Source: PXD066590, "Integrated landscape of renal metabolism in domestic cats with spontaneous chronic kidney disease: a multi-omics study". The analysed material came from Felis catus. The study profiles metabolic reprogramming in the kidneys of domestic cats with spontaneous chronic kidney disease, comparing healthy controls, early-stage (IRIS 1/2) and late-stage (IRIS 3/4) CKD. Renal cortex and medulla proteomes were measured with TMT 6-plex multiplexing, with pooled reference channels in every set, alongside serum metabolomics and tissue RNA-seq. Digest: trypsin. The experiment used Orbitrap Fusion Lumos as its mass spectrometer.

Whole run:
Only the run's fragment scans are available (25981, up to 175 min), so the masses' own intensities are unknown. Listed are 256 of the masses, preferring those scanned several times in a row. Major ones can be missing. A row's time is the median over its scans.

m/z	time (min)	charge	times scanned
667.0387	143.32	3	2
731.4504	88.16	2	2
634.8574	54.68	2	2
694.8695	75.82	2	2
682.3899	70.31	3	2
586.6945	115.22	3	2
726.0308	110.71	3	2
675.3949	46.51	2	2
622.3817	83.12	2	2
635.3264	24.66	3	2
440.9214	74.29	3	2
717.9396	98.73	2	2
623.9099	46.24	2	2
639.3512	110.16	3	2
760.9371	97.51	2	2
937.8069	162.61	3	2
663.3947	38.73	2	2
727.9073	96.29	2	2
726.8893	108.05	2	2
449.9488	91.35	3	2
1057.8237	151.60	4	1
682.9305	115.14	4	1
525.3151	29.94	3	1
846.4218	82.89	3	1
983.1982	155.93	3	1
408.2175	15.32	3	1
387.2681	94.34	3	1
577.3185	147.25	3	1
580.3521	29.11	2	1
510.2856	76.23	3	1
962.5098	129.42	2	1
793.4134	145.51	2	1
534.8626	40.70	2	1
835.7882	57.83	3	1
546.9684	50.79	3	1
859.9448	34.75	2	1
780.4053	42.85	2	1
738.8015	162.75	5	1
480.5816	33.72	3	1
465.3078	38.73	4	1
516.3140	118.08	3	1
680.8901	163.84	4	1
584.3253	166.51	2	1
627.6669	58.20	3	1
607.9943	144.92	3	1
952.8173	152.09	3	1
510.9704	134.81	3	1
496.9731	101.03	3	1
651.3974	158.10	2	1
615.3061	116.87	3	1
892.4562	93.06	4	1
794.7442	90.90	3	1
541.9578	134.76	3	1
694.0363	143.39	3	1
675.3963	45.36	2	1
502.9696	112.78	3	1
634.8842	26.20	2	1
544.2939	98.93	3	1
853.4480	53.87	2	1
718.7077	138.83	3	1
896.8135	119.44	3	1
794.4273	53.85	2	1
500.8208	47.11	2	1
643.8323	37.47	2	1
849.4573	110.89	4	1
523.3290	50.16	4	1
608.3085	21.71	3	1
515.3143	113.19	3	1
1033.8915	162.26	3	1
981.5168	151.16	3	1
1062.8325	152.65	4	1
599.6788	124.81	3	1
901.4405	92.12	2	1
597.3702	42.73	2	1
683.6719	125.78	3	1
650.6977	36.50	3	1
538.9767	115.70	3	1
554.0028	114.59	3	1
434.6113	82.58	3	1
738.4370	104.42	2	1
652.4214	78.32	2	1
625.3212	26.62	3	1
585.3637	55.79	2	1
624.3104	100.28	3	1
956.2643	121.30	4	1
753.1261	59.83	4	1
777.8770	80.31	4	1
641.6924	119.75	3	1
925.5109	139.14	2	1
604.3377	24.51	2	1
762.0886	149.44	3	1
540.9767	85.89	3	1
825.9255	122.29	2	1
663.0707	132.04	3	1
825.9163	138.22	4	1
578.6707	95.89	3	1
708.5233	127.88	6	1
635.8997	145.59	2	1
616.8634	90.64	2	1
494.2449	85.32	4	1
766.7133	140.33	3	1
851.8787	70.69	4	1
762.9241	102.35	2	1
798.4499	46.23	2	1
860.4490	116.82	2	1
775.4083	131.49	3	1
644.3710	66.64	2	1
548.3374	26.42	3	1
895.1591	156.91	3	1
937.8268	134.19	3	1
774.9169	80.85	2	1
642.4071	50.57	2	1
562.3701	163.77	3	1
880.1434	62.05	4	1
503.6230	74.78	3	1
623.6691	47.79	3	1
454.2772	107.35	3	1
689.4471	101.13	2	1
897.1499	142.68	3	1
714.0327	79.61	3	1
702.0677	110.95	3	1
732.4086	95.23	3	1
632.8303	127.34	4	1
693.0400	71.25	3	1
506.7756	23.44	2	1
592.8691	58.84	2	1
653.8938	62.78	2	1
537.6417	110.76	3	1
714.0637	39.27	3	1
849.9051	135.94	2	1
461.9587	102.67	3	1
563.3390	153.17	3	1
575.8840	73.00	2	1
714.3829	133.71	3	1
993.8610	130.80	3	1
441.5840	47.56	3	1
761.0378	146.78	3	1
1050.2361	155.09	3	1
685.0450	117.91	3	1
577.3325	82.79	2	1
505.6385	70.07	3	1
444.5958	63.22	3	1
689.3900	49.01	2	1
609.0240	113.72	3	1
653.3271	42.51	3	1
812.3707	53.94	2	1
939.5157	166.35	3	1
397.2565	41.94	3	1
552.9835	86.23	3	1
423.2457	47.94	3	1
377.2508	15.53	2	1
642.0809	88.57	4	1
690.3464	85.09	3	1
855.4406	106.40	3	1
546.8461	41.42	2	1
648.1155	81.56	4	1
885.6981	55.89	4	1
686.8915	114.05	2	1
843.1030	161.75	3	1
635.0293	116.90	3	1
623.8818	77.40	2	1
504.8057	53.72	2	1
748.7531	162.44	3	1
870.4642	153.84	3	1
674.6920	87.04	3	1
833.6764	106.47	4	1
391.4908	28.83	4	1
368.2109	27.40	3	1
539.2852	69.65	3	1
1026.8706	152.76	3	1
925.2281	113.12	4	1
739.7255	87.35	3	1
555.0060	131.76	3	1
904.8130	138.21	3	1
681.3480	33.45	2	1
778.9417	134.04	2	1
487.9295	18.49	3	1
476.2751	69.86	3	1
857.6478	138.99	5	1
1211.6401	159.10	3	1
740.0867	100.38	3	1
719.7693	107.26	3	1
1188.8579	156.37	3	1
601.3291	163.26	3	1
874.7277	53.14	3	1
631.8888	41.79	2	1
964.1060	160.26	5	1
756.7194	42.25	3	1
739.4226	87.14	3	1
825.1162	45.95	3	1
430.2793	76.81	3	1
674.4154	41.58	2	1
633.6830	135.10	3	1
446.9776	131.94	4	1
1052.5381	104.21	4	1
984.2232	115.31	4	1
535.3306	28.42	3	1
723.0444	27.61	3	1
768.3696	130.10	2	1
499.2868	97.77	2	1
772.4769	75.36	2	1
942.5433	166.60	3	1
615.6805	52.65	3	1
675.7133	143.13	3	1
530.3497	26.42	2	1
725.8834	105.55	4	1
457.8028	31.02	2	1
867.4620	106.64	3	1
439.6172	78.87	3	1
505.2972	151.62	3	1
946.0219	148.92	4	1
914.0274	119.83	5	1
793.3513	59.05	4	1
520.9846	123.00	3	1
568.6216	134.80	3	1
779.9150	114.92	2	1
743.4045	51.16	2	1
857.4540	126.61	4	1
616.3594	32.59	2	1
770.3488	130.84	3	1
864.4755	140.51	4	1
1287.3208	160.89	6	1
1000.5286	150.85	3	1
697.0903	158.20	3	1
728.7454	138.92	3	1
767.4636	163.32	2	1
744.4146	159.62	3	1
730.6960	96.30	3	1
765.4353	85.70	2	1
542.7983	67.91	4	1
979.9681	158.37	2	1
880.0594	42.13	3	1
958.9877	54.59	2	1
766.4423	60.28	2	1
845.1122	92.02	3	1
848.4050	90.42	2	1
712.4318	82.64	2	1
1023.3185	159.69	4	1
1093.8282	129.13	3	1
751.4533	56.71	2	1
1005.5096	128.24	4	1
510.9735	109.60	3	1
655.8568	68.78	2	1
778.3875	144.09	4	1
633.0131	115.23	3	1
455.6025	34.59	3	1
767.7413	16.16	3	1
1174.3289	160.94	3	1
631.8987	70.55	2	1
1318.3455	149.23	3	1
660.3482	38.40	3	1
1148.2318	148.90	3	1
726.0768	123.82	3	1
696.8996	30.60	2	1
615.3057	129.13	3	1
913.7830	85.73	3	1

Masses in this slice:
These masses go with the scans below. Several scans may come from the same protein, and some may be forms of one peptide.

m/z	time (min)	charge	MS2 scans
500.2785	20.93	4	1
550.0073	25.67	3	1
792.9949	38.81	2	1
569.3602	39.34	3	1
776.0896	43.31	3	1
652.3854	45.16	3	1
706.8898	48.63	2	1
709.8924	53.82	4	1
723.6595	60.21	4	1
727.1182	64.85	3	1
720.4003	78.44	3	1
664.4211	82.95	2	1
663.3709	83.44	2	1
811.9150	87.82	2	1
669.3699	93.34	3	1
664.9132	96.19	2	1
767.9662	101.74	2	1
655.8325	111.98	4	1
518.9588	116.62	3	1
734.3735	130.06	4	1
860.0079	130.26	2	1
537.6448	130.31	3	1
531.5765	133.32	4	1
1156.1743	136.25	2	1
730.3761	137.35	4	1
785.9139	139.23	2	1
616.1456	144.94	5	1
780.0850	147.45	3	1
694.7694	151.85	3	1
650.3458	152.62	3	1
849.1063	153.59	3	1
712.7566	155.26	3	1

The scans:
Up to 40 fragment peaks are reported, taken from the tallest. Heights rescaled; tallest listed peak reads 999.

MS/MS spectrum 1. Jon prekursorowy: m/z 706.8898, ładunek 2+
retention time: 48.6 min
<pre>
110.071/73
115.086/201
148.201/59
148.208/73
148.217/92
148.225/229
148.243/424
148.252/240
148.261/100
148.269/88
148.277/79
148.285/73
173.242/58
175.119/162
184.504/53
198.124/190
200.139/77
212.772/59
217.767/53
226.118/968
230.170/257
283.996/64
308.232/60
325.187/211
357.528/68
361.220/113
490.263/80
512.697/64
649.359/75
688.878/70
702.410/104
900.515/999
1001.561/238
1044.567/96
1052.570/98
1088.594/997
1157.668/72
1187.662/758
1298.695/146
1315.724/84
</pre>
Interpreted peaks: none made
Peptide: unassigned

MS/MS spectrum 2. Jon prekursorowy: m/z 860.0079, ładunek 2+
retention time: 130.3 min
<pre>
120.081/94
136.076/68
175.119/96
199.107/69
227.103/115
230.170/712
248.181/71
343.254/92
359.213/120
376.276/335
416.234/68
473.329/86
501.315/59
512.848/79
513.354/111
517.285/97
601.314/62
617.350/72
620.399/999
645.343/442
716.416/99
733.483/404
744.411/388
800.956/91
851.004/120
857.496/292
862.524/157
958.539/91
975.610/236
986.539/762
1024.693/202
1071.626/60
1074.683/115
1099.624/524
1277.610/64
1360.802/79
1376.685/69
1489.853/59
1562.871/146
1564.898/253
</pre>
Interpreted peaks: 376.28 y1; 620.40 y3; 733.48 y4; 862.52 y5; 975.61 y6; 1074.68 y7; 1360.80 y10; 359.21 b1; 416.23 b2; 517.29 b3; 645.34 b4; 744.41 b5; 857.50 b6; 986.54 b7; 1099.62 b8; 617.35 a4; 716.42 a5; 958.54 a7; 1071.63 a8; 851.00 prec-18(2+); 120.08 imm. F; 230.17 intact tag
Peptide: [+229.1629]-EGTQVLELPFK[+229.1629] (near certain)

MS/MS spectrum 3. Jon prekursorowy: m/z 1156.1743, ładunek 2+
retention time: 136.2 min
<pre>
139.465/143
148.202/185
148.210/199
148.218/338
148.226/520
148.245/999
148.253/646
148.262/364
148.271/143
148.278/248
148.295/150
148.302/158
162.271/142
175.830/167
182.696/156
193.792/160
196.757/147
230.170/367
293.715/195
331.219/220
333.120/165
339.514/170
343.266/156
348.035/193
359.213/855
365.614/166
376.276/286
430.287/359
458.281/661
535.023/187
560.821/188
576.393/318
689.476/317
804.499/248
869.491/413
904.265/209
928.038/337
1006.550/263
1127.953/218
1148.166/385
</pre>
Interpreted peaks: 376.28 y1; 576.39 y3; 689.48 y4; 804.50 y5; 359.21 b1; 458.28 b2; 869.49 b6; 1006.55 b7; 331.22 a1; 430.29 a2; 230.17 intact tag
Peptide: [+229.1629]-EVPNTVHLFQLDITVK[+229.1629] (near certain)

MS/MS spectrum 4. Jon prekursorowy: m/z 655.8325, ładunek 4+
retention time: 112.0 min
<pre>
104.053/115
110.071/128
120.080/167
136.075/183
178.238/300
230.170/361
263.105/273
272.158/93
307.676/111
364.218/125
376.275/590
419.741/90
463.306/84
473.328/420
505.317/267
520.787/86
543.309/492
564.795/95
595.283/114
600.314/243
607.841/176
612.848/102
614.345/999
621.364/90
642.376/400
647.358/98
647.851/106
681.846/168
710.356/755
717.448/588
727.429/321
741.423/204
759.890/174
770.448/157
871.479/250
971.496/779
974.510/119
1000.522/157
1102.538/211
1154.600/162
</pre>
Interpreted peaks: 376.28 y1; 505.32 y2; 642.38 y3; 871.48 y5; 1000.52 y6; 564.80 y7(2+); 600.31 y8(2+); 681.85 y9(2+); 710.36 y10(2+); 759.89 y11(2+); 543.31 b3; 614.35 b4; 727.43 b5; 971.50 b7; 1102.54 b8; 104.05 imm. M; 110.07 imm. H; 136.08 imm. Y; 230.17 intact tag
Peptide: [+229.1629]-NAQAIEDMVGYAQETQHEK[+229.1629] (near certain)

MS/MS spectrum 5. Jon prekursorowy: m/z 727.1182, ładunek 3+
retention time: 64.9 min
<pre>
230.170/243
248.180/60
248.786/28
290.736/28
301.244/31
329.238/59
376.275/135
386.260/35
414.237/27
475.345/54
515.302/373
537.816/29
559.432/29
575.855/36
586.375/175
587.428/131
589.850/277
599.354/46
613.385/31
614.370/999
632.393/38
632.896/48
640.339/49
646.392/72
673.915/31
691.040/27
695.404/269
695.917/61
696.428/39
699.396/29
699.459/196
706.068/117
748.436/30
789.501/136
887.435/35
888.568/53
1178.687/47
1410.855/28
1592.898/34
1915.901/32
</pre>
Interpreted peaks: 376.28 y1; 475.35 y2; 789.50 y5; 888.57 y6; 748.44 y12(2+); 1592.90 y13; 587.43 b1; 1178.69 b7; 589.85 b7(2+); 646.39 b8(2+); 695.92 b9(2+); 559.43 a1; 414.24 NIVS internal; 230.17 intact tag
Peptide: [+229.1629]-K[+229.1629]PPPEGNIVSQVVK[+229.1629] (near certain)

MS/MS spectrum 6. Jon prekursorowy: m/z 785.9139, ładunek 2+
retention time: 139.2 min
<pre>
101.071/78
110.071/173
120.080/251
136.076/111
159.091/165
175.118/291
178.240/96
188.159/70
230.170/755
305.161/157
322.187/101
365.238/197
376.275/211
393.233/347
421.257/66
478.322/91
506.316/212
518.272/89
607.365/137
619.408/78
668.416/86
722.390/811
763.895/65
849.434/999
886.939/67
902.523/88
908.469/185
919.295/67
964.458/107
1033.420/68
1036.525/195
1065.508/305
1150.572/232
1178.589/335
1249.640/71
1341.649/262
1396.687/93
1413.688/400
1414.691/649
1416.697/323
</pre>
Interpreted peaks: 175.12 y1; 322.19 y2; 421.26 y3; 849.43 y6; 964.46 y7; 1065.51 y8; 1178.59 y9; 393.23 b1; 506.32 b2; 607.37 b3; 722.39 b4; 908.47 b5; 1036.53 b6; 1150.57 b7; 1249.64 b8; 305.16 y2-17; 518.27 y4-17; 365.24 a1; 478.32 a2; 101.07 imm. Q; 120.08 imm. F; 136.08 imm. Y; 159.09 imm. W; 230.17 intact tag
Peptide: [+229.1629]-YITDWQNVFR (near certain)

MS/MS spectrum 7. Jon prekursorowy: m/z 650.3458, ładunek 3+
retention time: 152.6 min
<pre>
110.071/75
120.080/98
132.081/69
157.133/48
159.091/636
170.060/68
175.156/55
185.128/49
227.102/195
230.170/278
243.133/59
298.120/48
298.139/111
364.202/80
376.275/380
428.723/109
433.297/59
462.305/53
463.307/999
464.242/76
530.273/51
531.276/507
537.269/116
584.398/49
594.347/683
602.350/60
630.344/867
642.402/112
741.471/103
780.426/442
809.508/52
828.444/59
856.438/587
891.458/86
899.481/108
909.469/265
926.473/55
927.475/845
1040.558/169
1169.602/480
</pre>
Interpreted peaks: 376.28 y1; 463.31 y2; 594.35 y3; 780.43 y4; 909.47 y5; 531.28 b2; 630.34 b3; 856.44 b5; 927.48 b6; 1040.56 b7; 1169.60 b8; 891.46 y5-18; 602.35 a3; 828.44 a5; 899.48 a6; 157.13 AI-28 internal; 185.13 AI internal; 227.10 PE internal; 243.13 IE internal; 298.14 PEA internal; 159.09 imm. W; 230.17 intact tag
Peptide: [+229.1629]-WDVPEAIEWMSK[+229.1629] (near certain)

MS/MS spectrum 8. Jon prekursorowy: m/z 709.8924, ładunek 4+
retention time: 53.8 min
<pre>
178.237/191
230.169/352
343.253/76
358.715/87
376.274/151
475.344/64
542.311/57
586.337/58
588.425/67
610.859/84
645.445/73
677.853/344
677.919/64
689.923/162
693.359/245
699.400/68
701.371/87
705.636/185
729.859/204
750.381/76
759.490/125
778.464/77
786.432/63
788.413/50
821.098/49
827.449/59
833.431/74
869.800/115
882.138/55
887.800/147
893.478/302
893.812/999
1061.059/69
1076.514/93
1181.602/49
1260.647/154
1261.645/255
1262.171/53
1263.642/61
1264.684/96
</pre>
Interpreted peaks: 376.27 y1; 475.34 y2; 588.43 y3; 645.45 y4; 759.49 y5; 689.92 y8(2+); 827.45 y10(2+); 1061.06 y14(2+); 358.72 b4(2+); 729.86 b10(2+); 693.36 b13(3+); 750.38 b15(3+); 1181.60 b16(2+); 821.10 b17(3+); 542.31 b3-18; 699.40 b4-17; 705.64 prec-17(4+); 230.17 intact tag
Peptide: [+229.1629]-TTQRPLEQC[+57.0215]DFK[+229.1629]DNGLVK[+229.1629] (very likely)

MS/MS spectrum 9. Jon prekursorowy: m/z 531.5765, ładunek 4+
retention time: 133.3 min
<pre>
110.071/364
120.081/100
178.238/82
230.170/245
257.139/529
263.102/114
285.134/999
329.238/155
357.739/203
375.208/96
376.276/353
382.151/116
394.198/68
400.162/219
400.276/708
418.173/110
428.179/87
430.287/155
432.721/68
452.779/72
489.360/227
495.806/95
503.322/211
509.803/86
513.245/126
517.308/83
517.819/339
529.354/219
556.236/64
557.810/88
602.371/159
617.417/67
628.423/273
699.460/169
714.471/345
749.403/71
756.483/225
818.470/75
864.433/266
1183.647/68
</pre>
Interpreted peaks: 376.28 y1; 489.36 y2; 617.42 y3; 714.47 y4; 357.74 y4(2+); 329.24 b1; 430.29 b2; 529.35 b3; 628.42 b4; 699.46 b5; 756.48 b6; 1183.65 b10; 428.18 PSQD internal; 230.17 intact tag
Peptide: [+229.1629]-VTVVAGPSQDIIPQLK[+229.1629] (near certain)

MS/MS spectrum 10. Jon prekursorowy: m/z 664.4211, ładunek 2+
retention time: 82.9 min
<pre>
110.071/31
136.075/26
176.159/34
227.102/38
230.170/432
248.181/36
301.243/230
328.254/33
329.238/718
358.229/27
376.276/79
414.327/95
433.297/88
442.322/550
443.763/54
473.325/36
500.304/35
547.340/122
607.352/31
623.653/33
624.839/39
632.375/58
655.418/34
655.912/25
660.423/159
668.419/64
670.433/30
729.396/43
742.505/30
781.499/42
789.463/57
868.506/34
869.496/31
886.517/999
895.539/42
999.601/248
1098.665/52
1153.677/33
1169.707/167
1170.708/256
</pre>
Interpreted peaks: 376.28 y1; 433.30 y2; 547.34 y3; 660.42 y4; 789.46 y5; 886.52 y6; 443.76 y6(2+); 999.60 y7; 500.30 y7(2+); 329.24 b1; 442.32 b2; 668.42 b4; 781.50 b5; 895.54 b6; 868.51 y6-18; 869.50 y6-17; 301.24 a1; 414.33 a2; 655.42 prec-18(2+); 655.91 prec-17(2+); 227.10 PE internal; 230.17 intact tag
Peptide: [+229.1629]-VIPELNGK[+229.1629] (near certain)

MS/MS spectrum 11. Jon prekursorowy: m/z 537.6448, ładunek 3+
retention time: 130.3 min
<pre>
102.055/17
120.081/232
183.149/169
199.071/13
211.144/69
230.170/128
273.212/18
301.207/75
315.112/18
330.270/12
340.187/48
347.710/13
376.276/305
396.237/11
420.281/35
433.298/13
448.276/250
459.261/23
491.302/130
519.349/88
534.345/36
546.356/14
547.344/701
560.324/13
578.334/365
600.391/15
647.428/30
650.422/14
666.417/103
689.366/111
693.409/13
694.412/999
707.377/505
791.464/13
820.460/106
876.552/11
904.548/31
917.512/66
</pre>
Interpreted peaks: 376.28 y1; 491.30 y2; 578.33 y3; 707.38 y4; 820.46 y5; 917.51 y6; 459.26 y6(2+); 301.21 b1; 448.28 b2; 547.34 b3; 694.41 b4; 791.46 b5; 904.55 b6; 560.32 y3-18; 689.37 y4-18; 273.21 a1; 420.28 a2; 519.35 a3; 666.42 a4; 876.55 a6; 183.15 PI-28 internal; 211.14 PI internal; 340.19 PIE internal; 102.06 imm. E; 120.08 imm. F; 230.17 intact tag
Peptide: [+229.1629]-AFVFPIESDK[+229.1629] (near certain)

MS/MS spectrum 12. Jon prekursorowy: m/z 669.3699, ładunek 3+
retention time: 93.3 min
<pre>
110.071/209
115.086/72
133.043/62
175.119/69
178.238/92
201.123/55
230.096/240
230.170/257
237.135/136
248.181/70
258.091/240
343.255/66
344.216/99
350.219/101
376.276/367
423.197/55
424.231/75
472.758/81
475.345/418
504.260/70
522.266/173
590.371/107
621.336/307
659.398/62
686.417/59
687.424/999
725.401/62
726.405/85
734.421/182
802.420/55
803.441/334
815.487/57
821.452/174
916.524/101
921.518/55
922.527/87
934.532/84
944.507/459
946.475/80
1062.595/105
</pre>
Interpreted peaks: 376.28 y1; 475.35 y2; 590.37 y3; 687.42 y4; 344.22 y4(2+); 424.23 y5(2+); 944.51 y6; 472.76 y6(2+); 237.14 b2; 350.22 b3; 522.27 b5; 621.34 b6; 734.42 b7; 821.45 b8; 934.53 b9; 1062.60 b10; 504.26 b5-18; 803.44 b8-18; 916.52 b9-18; 201.12 IS internal; 230.10 PC[+57.0215]-28 internal; 258.09 PC[+57.0215] internal; 423.20 HLGD internal; 110.07 imm. H; 133.04 imm. C(cam); 230.17 intact tag
Peptide: VHLGDVISIQPC[+57.0215]PDVK[+229.1629] (near certain)

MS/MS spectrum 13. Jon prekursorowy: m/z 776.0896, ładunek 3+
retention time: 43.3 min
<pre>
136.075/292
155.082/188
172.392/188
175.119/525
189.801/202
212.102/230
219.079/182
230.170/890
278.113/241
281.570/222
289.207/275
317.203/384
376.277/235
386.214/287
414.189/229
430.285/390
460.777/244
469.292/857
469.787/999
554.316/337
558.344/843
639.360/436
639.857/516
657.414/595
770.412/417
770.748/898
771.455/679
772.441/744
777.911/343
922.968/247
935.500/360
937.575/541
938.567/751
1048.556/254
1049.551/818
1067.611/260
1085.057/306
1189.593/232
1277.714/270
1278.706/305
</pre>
Interpreted peaks: 175.12 y1; 386.21 y3; 937.58 y6; 469.29 y6(2+); 1277.71 y9; 639.36 y9(2+); 777.91 y11(2+); 317.20 b1; 430.29 b2; 558.34 b3; 657.41 b4; 772.44 b5; 935.50 b6; 1049.55 b7; 460.78 y6-17(2+); 289.21 a1; 770.41 prec-17(3+); 212.10 NP internal; 278.11 YN internal; 136.08 imm. Y; 230.17 intact tag; 639.86 y9(2+) isotope; 770.75 prec-17(3+) isotope
Peptide: [+229.1629]-SIQVN[+0.9840]YNPNEPPK[+229.1629]PNR (near certain)

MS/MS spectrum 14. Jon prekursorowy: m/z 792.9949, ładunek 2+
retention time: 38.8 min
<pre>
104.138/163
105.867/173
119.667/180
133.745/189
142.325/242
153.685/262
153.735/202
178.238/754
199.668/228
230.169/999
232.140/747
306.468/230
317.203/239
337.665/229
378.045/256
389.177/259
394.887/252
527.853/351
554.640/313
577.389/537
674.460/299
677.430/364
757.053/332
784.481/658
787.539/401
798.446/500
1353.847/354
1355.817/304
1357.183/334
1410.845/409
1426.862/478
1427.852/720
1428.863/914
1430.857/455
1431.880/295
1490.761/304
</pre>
Interpreted peaks: 232.14 y2; 798.45 y8; 317.20 b1; 674.46 b2; 787.54 b3; 527.85 b6(2+); 577.39 b7(2+); 1353.85 b9; 677.43 b9(2+); 784.48 prec-17(2+); 230.17 intact tag
Peptide: [+229.1629]-SK[+229.1629]LPGIVAEGR (near certain)

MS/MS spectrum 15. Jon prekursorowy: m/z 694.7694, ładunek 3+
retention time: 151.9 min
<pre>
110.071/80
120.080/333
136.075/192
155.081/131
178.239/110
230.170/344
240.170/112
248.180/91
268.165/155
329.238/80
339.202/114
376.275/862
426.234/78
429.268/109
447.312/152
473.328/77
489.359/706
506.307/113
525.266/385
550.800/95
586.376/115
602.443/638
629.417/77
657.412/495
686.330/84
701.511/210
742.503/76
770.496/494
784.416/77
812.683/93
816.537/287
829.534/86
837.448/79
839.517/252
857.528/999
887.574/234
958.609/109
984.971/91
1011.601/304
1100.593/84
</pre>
Interpreted peaks: 376.28 y1; 489.36 y2; 602.44 y3; 701.51 y4; 816.54 y5; 887.57 y6; 958.61 y7; 329.24 b1; 586.38 b4; 657.41 b5; 770.50 b6; 857.53 b7; 1011.60 b9; 839.52 b7-18; 629.42 a5; 742.50 a6; 829.53 a7; 155.08 PG internal; 268.17 PGL internal; 339.20 PGLA internal; 525.27 PGLAAD internal; 230.17 intact tag
Peptide: [+229.1629]-VLSGALSPGLAADVLLK[+229.1629] (near certain)

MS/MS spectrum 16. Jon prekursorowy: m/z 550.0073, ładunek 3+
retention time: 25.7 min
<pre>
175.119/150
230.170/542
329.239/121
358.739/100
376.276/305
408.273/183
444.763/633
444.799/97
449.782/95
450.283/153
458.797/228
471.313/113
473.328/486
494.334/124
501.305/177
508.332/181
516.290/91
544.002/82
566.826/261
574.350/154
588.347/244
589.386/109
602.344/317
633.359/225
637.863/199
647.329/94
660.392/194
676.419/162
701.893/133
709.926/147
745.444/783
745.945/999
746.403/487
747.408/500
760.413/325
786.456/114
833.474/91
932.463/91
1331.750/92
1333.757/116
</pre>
Interpreted peaks: 376.28 y1; 473.33 y2; 633.36 y3; 833.47 y5; 660.39 y7(2+); 329.24 b1; 408.27 b3(2+); 458.80 b4(2+); 508.33 b5(2+); 588.35 b6(2+); 450.28 b4-17(2+); 544.00 prec-18(3+); 230.17 intact tag
Peptide: [+229.1629]-VK[+229.1629]ETVC[+57.0215]PK[+229.1629] (near certain)
Likely interfering peptide: [+229.1629]-K[+229.1629]EGDLMAAQAR (3+, m/z 549.98): 175.12 y1; 516.29 y5; 647.33 y6; 760.41 y7; 932.46 y9

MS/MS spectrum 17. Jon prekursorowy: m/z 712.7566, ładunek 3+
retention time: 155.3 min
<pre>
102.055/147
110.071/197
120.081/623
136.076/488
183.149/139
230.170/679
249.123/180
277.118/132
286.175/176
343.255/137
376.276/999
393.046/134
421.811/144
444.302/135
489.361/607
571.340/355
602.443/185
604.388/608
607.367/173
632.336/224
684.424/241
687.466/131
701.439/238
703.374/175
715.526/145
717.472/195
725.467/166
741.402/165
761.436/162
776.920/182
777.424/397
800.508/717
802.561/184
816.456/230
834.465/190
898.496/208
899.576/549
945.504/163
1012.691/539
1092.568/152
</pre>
Interpreted peaks: 376.28 y1; 489.36 y2; 604.39 y3; 717.47 y4; 444.30 b2; 701.44 b5; 800.51 b6; 899.58 b7; 102.06 imm. E; 136.08 imm. Y; 230.17 intact tag
Peptide: [+229.1629]-TILSGVVLEDYLDIK[+229.1629] (near certain)

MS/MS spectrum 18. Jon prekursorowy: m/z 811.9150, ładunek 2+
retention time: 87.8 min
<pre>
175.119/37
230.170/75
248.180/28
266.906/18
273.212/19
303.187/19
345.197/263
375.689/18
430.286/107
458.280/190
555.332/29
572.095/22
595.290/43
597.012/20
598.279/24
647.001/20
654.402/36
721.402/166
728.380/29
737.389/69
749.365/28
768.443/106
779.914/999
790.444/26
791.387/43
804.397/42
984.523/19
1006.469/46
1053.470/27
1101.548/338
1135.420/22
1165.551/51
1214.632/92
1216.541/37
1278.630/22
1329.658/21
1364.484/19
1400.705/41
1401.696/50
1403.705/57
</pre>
Interpreted peaks: 175.12 y1; 1165.55 y9; 1278.63 y10; 345.20 b1; 458.28 b2; 555.33 b3; 654.40 b4; 768.44 b5; 791.39 y6-64; 1101.55 y9-64; 1214.63 y10-64; 430.29 a2; 779.91 prec-64(2+); 230.17 intact tag
Peptide: [+229.1629]-DIPVNPM[+15.9949]C[+57.0215]IYR (near certain)

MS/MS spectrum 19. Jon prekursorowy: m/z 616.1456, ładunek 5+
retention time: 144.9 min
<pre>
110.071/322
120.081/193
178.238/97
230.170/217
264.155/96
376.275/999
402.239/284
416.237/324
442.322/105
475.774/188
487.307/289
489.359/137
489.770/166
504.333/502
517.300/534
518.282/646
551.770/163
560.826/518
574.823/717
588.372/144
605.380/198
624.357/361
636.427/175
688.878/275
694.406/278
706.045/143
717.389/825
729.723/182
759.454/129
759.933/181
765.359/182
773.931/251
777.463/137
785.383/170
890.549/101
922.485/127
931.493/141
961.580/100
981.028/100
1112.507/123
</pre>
Interpreted peaks: 376.28 y1; 504.33 y2; 605.38 y3; 777.46 y5; 890.55 y6; 961.58 y7; 442.32 b2; 694.41 b4; 416.24 b5(2+); 489.77 b6(2+); 518.28 b7(2+); 574.82 b8(2+); 624.36 b9(2+); 688.88 b10(2+); 717.39 b11(2+); 773.93 b12(2+); 706.05 b17(3+); 729.72 b18(3+); 487.31 y2-17; 759.45 y5-18; 931.49 b15-18(2+); 981.03 b16-18(2+); 110.07 imm. H; 120.08 imm. F; 230.17 intact tag
Peptide: [+229.1629]-VIHDHFGIVEGLMTTVHAITATQK[+229.1629] (near certain)

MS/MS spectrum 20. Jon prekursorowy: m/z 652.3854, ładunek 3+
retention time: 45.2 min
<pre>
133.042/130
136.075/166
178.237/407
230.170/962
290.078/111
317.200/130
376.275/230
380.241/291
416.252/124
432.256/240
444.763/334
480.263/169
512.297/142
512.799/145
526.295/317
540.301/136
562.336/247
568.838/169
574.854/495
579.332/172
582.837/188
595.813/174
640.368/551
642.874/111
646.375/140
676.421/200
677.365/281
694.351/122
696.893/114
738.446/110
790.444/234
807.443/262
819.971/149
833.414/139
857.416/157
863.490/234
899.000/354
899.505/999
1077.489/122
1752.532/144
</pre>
Interpreted peaks: 376.28 y1; 676.42 y5; 574.85 y7(2+); 738.45 y10(2+); 819.97 y11(2+); 317.20 b1; 480.26 b2; 579.33 b3; 807.44 b5; 640.37 b7(2+); 790.44 b11(2+); 646.38 prec-18(3+); 136.08 imm. Y; 230.17 intact tag
Peptide: [+229.1629]-SYVLDK[+229.1629]DAASAK[+229.1629] (near certain)

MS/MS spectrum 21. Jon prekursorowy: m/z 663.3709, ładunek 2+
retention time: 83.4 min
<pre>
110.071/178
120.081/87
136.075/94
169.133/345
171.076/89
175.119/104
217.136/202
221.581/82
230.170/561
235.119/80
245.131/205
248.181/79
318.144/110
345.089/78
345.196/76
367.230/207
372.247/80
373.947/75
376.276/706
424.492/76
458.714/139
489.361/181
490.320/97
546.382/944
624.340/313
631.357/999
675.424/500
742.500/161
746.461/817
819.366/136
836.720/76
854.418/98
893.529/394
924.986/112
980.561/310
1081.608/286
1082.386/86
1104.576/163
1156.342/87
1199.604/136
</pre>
Interpreted peaks: none made
Peptide: unknown

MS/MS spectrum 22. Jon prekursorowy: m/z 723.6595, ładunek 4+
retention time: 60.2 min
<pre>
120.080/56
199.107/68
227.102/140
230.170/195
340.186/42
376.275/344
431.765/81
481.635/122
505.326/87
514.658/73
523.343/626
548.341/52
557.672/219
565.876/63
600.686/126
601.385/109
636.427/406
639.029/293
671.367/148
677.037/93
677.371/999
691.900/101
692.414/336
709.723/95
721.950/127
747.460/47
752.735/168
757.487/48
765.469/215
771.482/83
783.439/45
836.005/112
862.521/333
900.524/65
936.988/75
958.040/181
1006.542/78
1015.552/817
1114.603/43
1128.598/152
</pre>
Interpreted peaks: 376.28 y1; 523.34 y2; 636.43 y3; 765.47 y4; 862.52 y5; 431.77 y5(2+); 565.88 b4(2+); 721.95 b7(2+); 481.64 b7(3+); 771.48 b8(2+); 514.66 b8(3+); 836.01 b9(2+); 557.67 b9(3+); 900.52 b10(2+); 600.69 b10(3+); 958.04 b11(2+); 639.03 b11(3+); 1015.55 b12(2+); 677.37 b12(3+); 709.72 b13(3+); 1128.60 b14(2+); 752.74 b14(3+); 747.46 y4-18; 1006.54 b12-18(2+); 199.11 PT internal; 227.10 PE internal; 340.19 PEL internal; 120.08 imm. F; 230.17 intact tag
Peptide: [+229.1629]-K[+229.1629]EGK[+229.1629]PTNVEEDDPELFK[+229.1629] (near certain)

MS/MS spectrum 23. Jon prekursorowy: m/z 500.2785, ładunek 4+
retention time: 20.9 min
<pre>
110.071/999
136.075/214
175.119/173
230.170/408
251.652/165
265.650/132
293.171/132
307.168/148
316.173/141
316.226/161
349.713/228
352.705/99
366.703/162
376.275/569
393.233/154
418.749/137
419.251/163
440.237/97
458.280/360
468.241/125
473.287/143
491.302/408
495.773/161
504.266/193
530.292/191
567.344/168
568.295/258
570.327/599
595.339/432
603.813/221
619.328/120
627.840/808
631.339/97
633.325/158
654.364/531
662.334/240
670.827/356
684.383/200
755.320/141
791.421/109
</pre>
Interpreted peaks: 376.28 y1; 316.23 y3(2+); 473.29 y6(2+); 570.33 y8(2+); 627.84 y9(2+); 684.38 y10(2+); 393.23 b1; 530.29 b2; 265.65 b2(2+); 631.34 b3; 316.17 b3(2+); 619.33 y9-17(2+); 307.17 b3-18(2+); 495.77 prec-18(4+); 110.07 imm. H; 136.08 imm. Y; 230.17 intact tag
Peptide: [+229.1629]-YHTIN[+0.9840]GHNAEVRK[+229.1629] (near certain)

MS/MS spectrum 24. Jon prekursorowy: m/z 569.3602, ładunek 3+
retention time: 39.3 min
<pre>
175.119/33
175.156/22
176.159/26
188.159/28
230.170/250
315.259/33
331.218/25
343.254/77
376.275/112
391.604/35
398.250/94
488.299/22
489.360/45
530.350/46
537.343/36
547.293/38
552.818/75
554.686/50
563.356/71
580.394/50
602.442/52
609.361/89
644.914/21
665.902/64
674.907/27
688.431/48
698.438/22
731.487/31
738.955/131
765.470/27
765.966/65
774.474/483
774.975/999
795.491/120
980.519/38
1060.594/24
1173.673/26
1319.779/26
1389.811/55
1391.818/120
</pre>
Interpreted peaks: 376.28 y1; 489.36 y2; 602.44 y3; 731.49 y4; 580.39 y6(2+); 644.91 y7(2+); 688.43 y8(2+); 331.22 b1; 547.29 b3; 488.30 b5(2+); 552.82 b6(2+); 609.36 b7(2+); 665.90 b8(2+); 563.36 prec-18(3+); 230.17 intact tag
Peptide: [+229.1629]-TSEAK[+229.1629]ELIK[+229.1629] (near certain)

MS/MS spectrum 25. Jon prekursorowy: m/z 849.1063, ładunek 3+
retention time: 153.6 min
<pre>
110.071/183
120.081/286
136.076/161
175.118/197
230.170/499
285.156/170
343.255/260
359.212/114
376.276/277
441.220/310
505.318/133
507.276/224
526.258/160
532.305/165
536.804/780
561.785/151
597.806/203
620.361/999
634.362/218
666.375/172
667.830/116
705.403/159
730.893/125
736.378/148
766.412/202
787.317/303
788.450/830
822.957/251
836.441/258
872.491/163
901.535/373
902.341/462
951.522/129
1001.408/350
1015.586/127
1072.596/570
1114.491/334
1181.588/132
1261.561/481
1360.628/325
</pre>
Interpreted peaks: 175.12 y1; 441.22 y3; 787.32 y6; 902.34 y7; 1001.41 y8; 1114.49 y9; 1261.56 y10; 1360.63 y11; 507.28 b2; 620.36 b3; 788.45 b5; 901.54 b6; 1072.60 b8; 285.16 ING internal; 110.07 imm. H; 120.08 imm. F; 136.08 imm. Y; 230.17 intact tag
Peptide: [+229.1629]-NYLPAINGIVFLVDC[+57.0215]ADHER (near certain)

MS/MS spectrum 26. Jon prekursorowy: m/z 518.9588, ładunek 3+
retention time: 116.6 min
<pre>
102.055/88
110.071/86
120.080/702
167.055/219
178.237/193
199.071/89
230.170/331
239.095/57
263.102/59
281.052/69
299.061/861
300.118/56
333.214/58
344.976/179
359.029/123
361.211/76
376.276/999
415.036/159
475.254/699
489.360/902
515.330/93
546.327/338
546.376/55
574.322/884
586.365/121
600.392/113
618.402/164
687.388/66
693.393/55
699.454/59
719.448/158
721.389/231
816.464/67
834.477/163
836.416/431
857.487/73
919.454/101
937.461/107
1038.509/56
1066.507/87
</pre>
Interpreted peaks: 376.28 y1; 489.36 y2; 618.40 y3; 719.45 y4; 834.48 y5; 361.21 b1; 475.25 b2; 574.32 b3; 721.39 b4; 836.42 b5; 937.46 b6; 1066.51 b7; 600.39 y3-18; 816.46 y5-18; 919.45 b6-18; 333.21 a1; 546.33 a3; 693.39 a4; 1038.51 a7; 263.10 FD internal; 102.06 imm. E; 120.08 imm. F; 230.17 intact tag
Peptide: [+229.1629]-MNVFDTELK[+229.1629] (near certain)

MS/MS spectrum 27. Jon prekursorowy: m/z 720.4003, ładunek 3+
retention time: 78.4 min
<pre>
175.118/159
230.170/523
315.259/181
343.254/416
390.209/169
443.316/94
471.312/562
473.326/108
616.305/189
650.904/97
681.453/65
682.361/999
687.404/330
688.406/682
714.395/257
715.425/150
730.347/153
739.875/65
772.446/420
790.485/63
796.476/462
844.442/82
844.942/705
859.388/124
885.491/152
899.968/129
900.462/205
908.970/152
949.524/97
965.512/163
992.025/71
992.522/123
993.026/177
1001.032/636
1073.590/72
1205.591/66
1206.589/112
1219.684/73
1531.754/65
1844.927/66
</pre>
Interpreted peaks: 175.12 y1; 390.21 y3; 616.31 y5; 730.35 y6; 859.39 y7; 682.36 y9(2+); 739.88 y10(2+); 844.94 y12(2+); 908.97 y13(2+); 343.25 b1; 471.31 b2; 681.45 b4; 796.48 b5; 650.90 b7(2+); 715.43 b8(2+); 772.45 b9(2+); 885.49 b11(2+); 949.52 b12(2+); 899.97 y13-18(2+); 900.46 y13-17(2+); 315.26 a1; 443.32 a2; 714.40 prec-18(3+); 230.17 intact tag
Peptide: [+229.1629]-LQPLDFK[+229.1629]ENPEQSR (near certain)

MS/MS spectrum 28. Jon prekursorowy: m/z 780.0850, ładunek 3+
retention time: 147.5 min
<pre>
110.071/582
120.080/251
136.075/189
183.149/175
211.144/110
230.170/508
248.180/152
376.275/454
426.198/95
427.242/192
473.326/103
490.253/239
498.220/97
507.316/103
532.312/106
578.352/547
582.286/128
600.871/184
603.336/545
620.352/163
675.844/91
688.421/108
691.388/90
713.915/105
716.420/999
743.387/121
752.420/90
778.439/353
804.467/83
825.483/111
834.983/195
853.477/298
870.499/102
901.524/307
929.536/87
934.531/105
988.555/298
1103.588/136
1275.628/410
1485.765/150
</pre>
Interpreted peaks: 620.35 y5; 691.39 y6; 804.47 y7; 901.52 y8; 988.56 y9; 1103.59 y10; 1275.63 y12; 1485.77 y14; 743.39 y14(2+); 490.25 b2; 603.34 b3; 716.42 b4; 853.48 b5; 427.24 b5(2+); 532.31 b7(2+); 675.84 b10(2+); 688.42 a4; 825.48 a5; 183.15 PL-28 internal; 211.14 PL internal; 498.22 PLGN[+0.9840]D internal; 110.07 imm. H; 120.08 imm. F; 230.17 intact tag
Peptide: [+229.1629]-MELLHPLGN[+0.9840]DSPIAGFLQR (near certain)

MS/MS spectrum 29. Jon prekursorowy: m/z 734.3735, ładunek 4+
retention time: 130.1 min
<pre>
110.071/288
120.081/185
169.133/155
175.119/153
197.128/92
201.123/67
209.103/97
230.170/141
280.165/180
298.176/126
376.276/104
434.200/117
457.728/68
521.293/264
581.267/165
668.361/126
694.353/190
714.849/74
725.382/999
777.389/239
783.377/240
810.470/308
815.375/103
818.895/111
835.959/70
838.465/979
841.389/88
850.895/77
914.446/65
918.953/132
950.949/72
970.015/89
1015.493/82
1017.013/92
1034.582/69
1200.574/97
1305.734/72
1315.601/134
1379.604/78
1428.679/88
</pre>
Interpreted peaks: 175.12 y1; 434.20 y4; 581.27 y5; 694.35 y6; 841.39 y7; 1379.60 y12; 815.38 y14(2+); 850.90 y15(2+); 950.95 y17(2+); 521.29 b3; 668.36 b4; 725.38 b5; 838.47 b6; 1034.58 b8; 1305.73 b11; 835.96 b14(2+); 777.39 y7-64; 914.45 y8-64; 1015.49 y9-64; 1200.57 y11-64; 1315.60 y12-64; 1428.68 y13-64; 783.38 y14-64(2+); 818.90 y15-64(2+); 918.95 y17-64(2+); 970.02 b17-18(2+); 810.47 a6; 169.13 PV-28 internal; 197.13 PV internal; 201.12 VT internal; 209.10 AH internal; 280.17 PVT-18 internal; 298.18 PVT internal; 110.07 imm. H; 120.08 imm. F; 230.17 intact tag
Peptide: [+229.1629]-YGAFGLPVTVAHLDGQTHM[+15.9949]LFGSDR (near certain)

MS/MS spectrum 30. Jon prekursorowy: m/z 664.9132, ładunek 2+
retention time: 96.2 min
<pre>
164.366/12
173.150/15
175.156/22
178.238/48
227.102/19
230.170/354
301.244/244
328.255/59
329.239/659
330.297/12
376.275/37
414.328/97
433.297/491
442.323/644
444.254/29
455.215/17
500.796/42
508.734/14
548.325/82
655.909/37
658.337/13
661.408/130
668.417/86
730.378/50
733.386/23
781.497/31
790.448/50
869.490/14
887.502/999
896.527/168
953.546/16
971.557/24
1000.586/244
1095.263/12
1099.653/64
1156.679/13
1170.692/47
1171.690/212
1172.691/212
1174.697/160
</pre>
Against scan 10, the neutral mass is about 0.98 Da heavier. Shared peaks include that scan's b1, b2, b4, b5, y1 and y2. Shifted by that mass: scan 10's b6 to 896.53, y3 to 548.33, y4 to 661.41, y5 to 790.45, y6 to 887.50.
Interpreted peaks: 376.28 y1; 433.30 y2; 548.33 y3; 661.41 y4; 790.45 y5; 887.50 y6; 444.25 y6(2+); 1000.59 y7; 500.80 y7(2+); 329.24 b1; 442.32 b2; 668.42 b4; 781.50 b5; 896.53 b6; 953.55 b7; 869.49 y6-18; 301.24 a1; 414.33 a2; 655.91 prec-18(2+); 227.10 PE internal; 455.22 PELN[+0.9840] internal; 230.17 intact tag
Peptide: [+229.1629]-VIPELN[+0.9840]GK[+229.1629] (near certain)

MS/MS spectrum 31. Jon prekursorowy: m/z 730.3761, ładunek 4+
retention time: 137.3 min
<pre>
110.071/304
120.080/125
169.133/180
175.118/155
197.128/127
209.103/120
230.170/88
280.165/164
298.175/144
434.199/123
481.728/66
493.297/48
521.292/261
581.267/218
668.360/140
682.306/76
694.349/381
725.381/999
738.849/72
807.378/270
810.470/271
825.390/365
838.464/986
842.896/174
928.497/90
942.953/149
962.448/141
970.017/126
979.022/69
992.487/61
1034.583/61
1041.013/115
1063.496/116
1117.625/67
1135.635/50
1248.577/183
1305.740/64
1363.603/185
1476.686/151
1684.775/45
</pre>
Compared with scan 29, the neutral mass is about 15.99 Da lighter. The peaks in common include that scan's b5, b6, b8, b11, y1, y4, y5 and y6. Shifted by that mass, divided by the ion's charge: that scan's y7 to 825.39, y12 to 1363.60, y14(2+) to 807.38, y15(2+) to 842.90, y17(2+) to 942.95.
Interpreted peaks: 175.12 y1; 434.20 y4; 581.27 y5; 694.35 y6; 825.39 y7; 962.45 y8; 481.73 y8(2+); 1063.50 y9; 1248.58 y11; 1363.60 y12; 682.31 y12(2+); 1476.69 y13; 738.85 y13(2+); 807.38 y14(2+); 1684.78 y15; 842.90 y15(2+); 942.95 y17(2+); 992.49 y18(2+); 1041.01 y19(2+); 521.29 b3; 668.36 b4; 725.38 b5; 838.46 b6; 1034.58 b8; 1135.64 b9; 1305.74 b11; 928.50 b16(2+); 979.02 b17(2+); 1117.63 b9-18; 970.02 b17-18(2+); 493.30 a3; 810.47 a6; 169.13 PV-28 internal; 197.13 PV internal; 209.10 AH internal; 280.17 PVT-18 internal; 298.18 PVT internal; 110.07 imm. H; 120.08 imm. F; 230.17 intact tag
Peptide: [+229.1629]-YGAFGLPVTVAHLDGQTHMLFGSDR (near certain)

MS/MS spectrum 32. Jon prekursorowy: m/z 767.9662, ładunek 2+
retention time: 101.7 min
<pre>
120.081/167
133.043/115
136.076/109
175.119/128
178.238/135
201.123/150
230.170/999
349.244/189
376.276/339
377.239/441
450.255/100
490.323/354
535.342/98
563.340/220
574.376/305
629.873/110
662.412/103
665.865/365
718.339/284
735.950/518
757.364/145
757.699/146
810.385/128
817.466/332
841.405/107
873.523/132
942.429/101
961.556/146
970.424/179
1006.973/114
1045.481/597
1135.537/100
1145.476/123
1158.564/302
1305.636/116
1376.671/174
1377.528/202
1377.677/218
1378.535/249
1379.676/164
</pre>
Interpreted peaks: 376.28 y1; 574.38 y3; 873.52 y6; 450.26 b2; 563.34 b3; 662.41 b4; 961.56 b7; 535.34 a3; 136.08 imm. Y; 230.17 intact tag
Peptide: [+229.1629]-YGIVGLEPTK[+229.1629] (near certain)

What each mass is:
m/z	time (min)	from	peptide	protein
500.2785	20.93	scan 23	[+229.1629]-YHTIN[+0.9840]GHNAEVRK[+229.1629]	HNRNPA2B1
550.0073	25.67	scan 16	[+229.1629]-VK[+229.1629]ETVC[+57.0215]PK[+229.1629]	CAMP
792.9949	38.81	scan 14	[+229.1629]-SK[+229.1629]LPGIVAEGR	SERPINC1
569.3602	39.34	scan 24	[+229.1629]-TSEAK[+229.1629]ELIK[+229.1629]	FGG
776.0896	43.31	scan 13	[+229.1629]-SIQVN[+0.9840]YNPNEPPK[+229.1629]PNR	FGG
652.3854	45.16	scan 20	[+229.1629]-SYVLDK[+229.1629]DAASAK[+229.1629]	LRPPRC
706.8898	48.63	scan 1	unassigned	-
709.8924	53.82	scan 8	[+229.1629]-TTQRPLEQC[+57.0215]DFK[+229.1629]DNGLVK[+229.1629]	CAMP
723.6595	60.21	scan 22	[+229.1629]-K[+229.1629]EGK[+229.1629]PTNVEEDDPELFK[+229.1629]	DNAJC8
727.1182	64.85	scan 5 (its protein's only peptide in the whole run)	[+229.1629]-K[+229.1629]PPPEGNIVSQVVK[+229.1629]	SLC15A2 (rests on one peptide)
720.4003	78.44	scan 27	[+229.1629]-LQPLDFK[+229.1629]ENPEQSR	SERPINC1
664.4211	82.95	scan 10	[+229.1629]-VIPELNGK[+229.1629]	GAPDH
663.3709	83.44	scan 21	unassigned	-
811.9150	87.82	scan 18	[+229.1629]-DIPVNPM[+15.9949]C[+57.0215]IYR	SERPINC1
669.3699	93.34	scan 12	VHLGDVISIQPC[+57.0215]PDVK[+229.1629]	VCP
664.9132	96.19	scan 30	[+229.1629]-VIPELN[+0.9840]GK[+229.1629]	GAPDH
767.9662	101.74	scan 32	[+229.1629]-YGIVGLEPTK[+229.1629]	SPRYD4
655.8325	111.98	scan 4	[+229.1629]-NAQAIEDMVGYAQETQHEK[+229.1629]	PSMD1
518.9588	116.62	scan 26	[+229.1629]-MNVFDTELK[+229.1629]	ATP2A2
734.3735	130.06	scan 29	[+229.1629]-YGAFGLPVTVAHLDGQTHM[+15.9949]LFGSDR	GSTK1
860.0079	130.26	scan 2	[+229.1629]-EGTQVLELPFK[+229.1629]	SERPINC1
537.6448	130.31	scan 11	[+229.1629]-AFVFPIESDK[+229.1629]	CRP
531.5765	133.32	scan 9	[+229.1629]-VTVVAGPSQDIIPQLK[+229.1629]	COMT
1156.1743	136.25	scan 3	[+229.1629]-EVPNTVHLFQLDITVK[+229.1629]	NDUFA6
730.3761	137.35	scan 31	[+229.1629]-YGAFGLPVTVAHLDGQTHMLFGSDR	GSTK1
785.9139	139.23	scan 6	[+229.1629]-YITDWQNVFR	ABHD5
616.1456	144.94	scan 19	[+229.1629]-VIHDHFGIVEGLMTTVHAITATQK[+229.1629]	GAPDH
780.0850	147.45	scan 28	[+229.1629]-MELLHPLGN[+0.9840]DSPIAGFLQR	MCEE
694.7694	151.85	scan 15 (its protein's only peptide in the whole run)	[+229.1629]-VLSGALSPGLAADVLLK[+229.1629]	MMAA (rests on one peptide)
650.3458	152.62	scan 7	[+229.1629]-WDVPEAIEWMSK[+229.1629]	ENOSF1
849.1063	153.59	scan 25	[+229.1629]-NYLPAINGIVFLVDC[+57.0215]ADHER	SAR1B
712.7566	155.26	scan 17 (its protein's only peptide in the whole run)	[+229.1629]-TILSGVVLEDYLDIK[+229.1629]	Chloride channel protein (A0ABI8ANA9) (rests on one peptide)

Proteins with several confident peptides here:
- Scans 2, 14, 18 and 27: 4 peptides of Serpin family C member 1 (SERPINC1, A0ABI7WBH0). These scans cover residues 46-56, 202-215, 297-307 and 381-391 of its 449 residues.
- Scans 8 and 16: 2 peptides of Cathelicidin antimicrobial peptide C-terminal domain-containing protein (CAMP, A0ABI8AQL2). These scans cover residues 113-138 of its 204 residues.
- Scans 10, 19 and 30: 2 peptides of Glyceraldehyde-3-phosphate dehydrogenase (GAPDH, Q9N2D5). These scans cover residues 161-184 and 218-225 of its 333 residues.
- Scans 13 and 24: 2 peptides of Fibrinogen C-terminal domain-containing protein (FGG, A0ABI7YZQ5). These scans cover residues 80-104 of its 448 residues.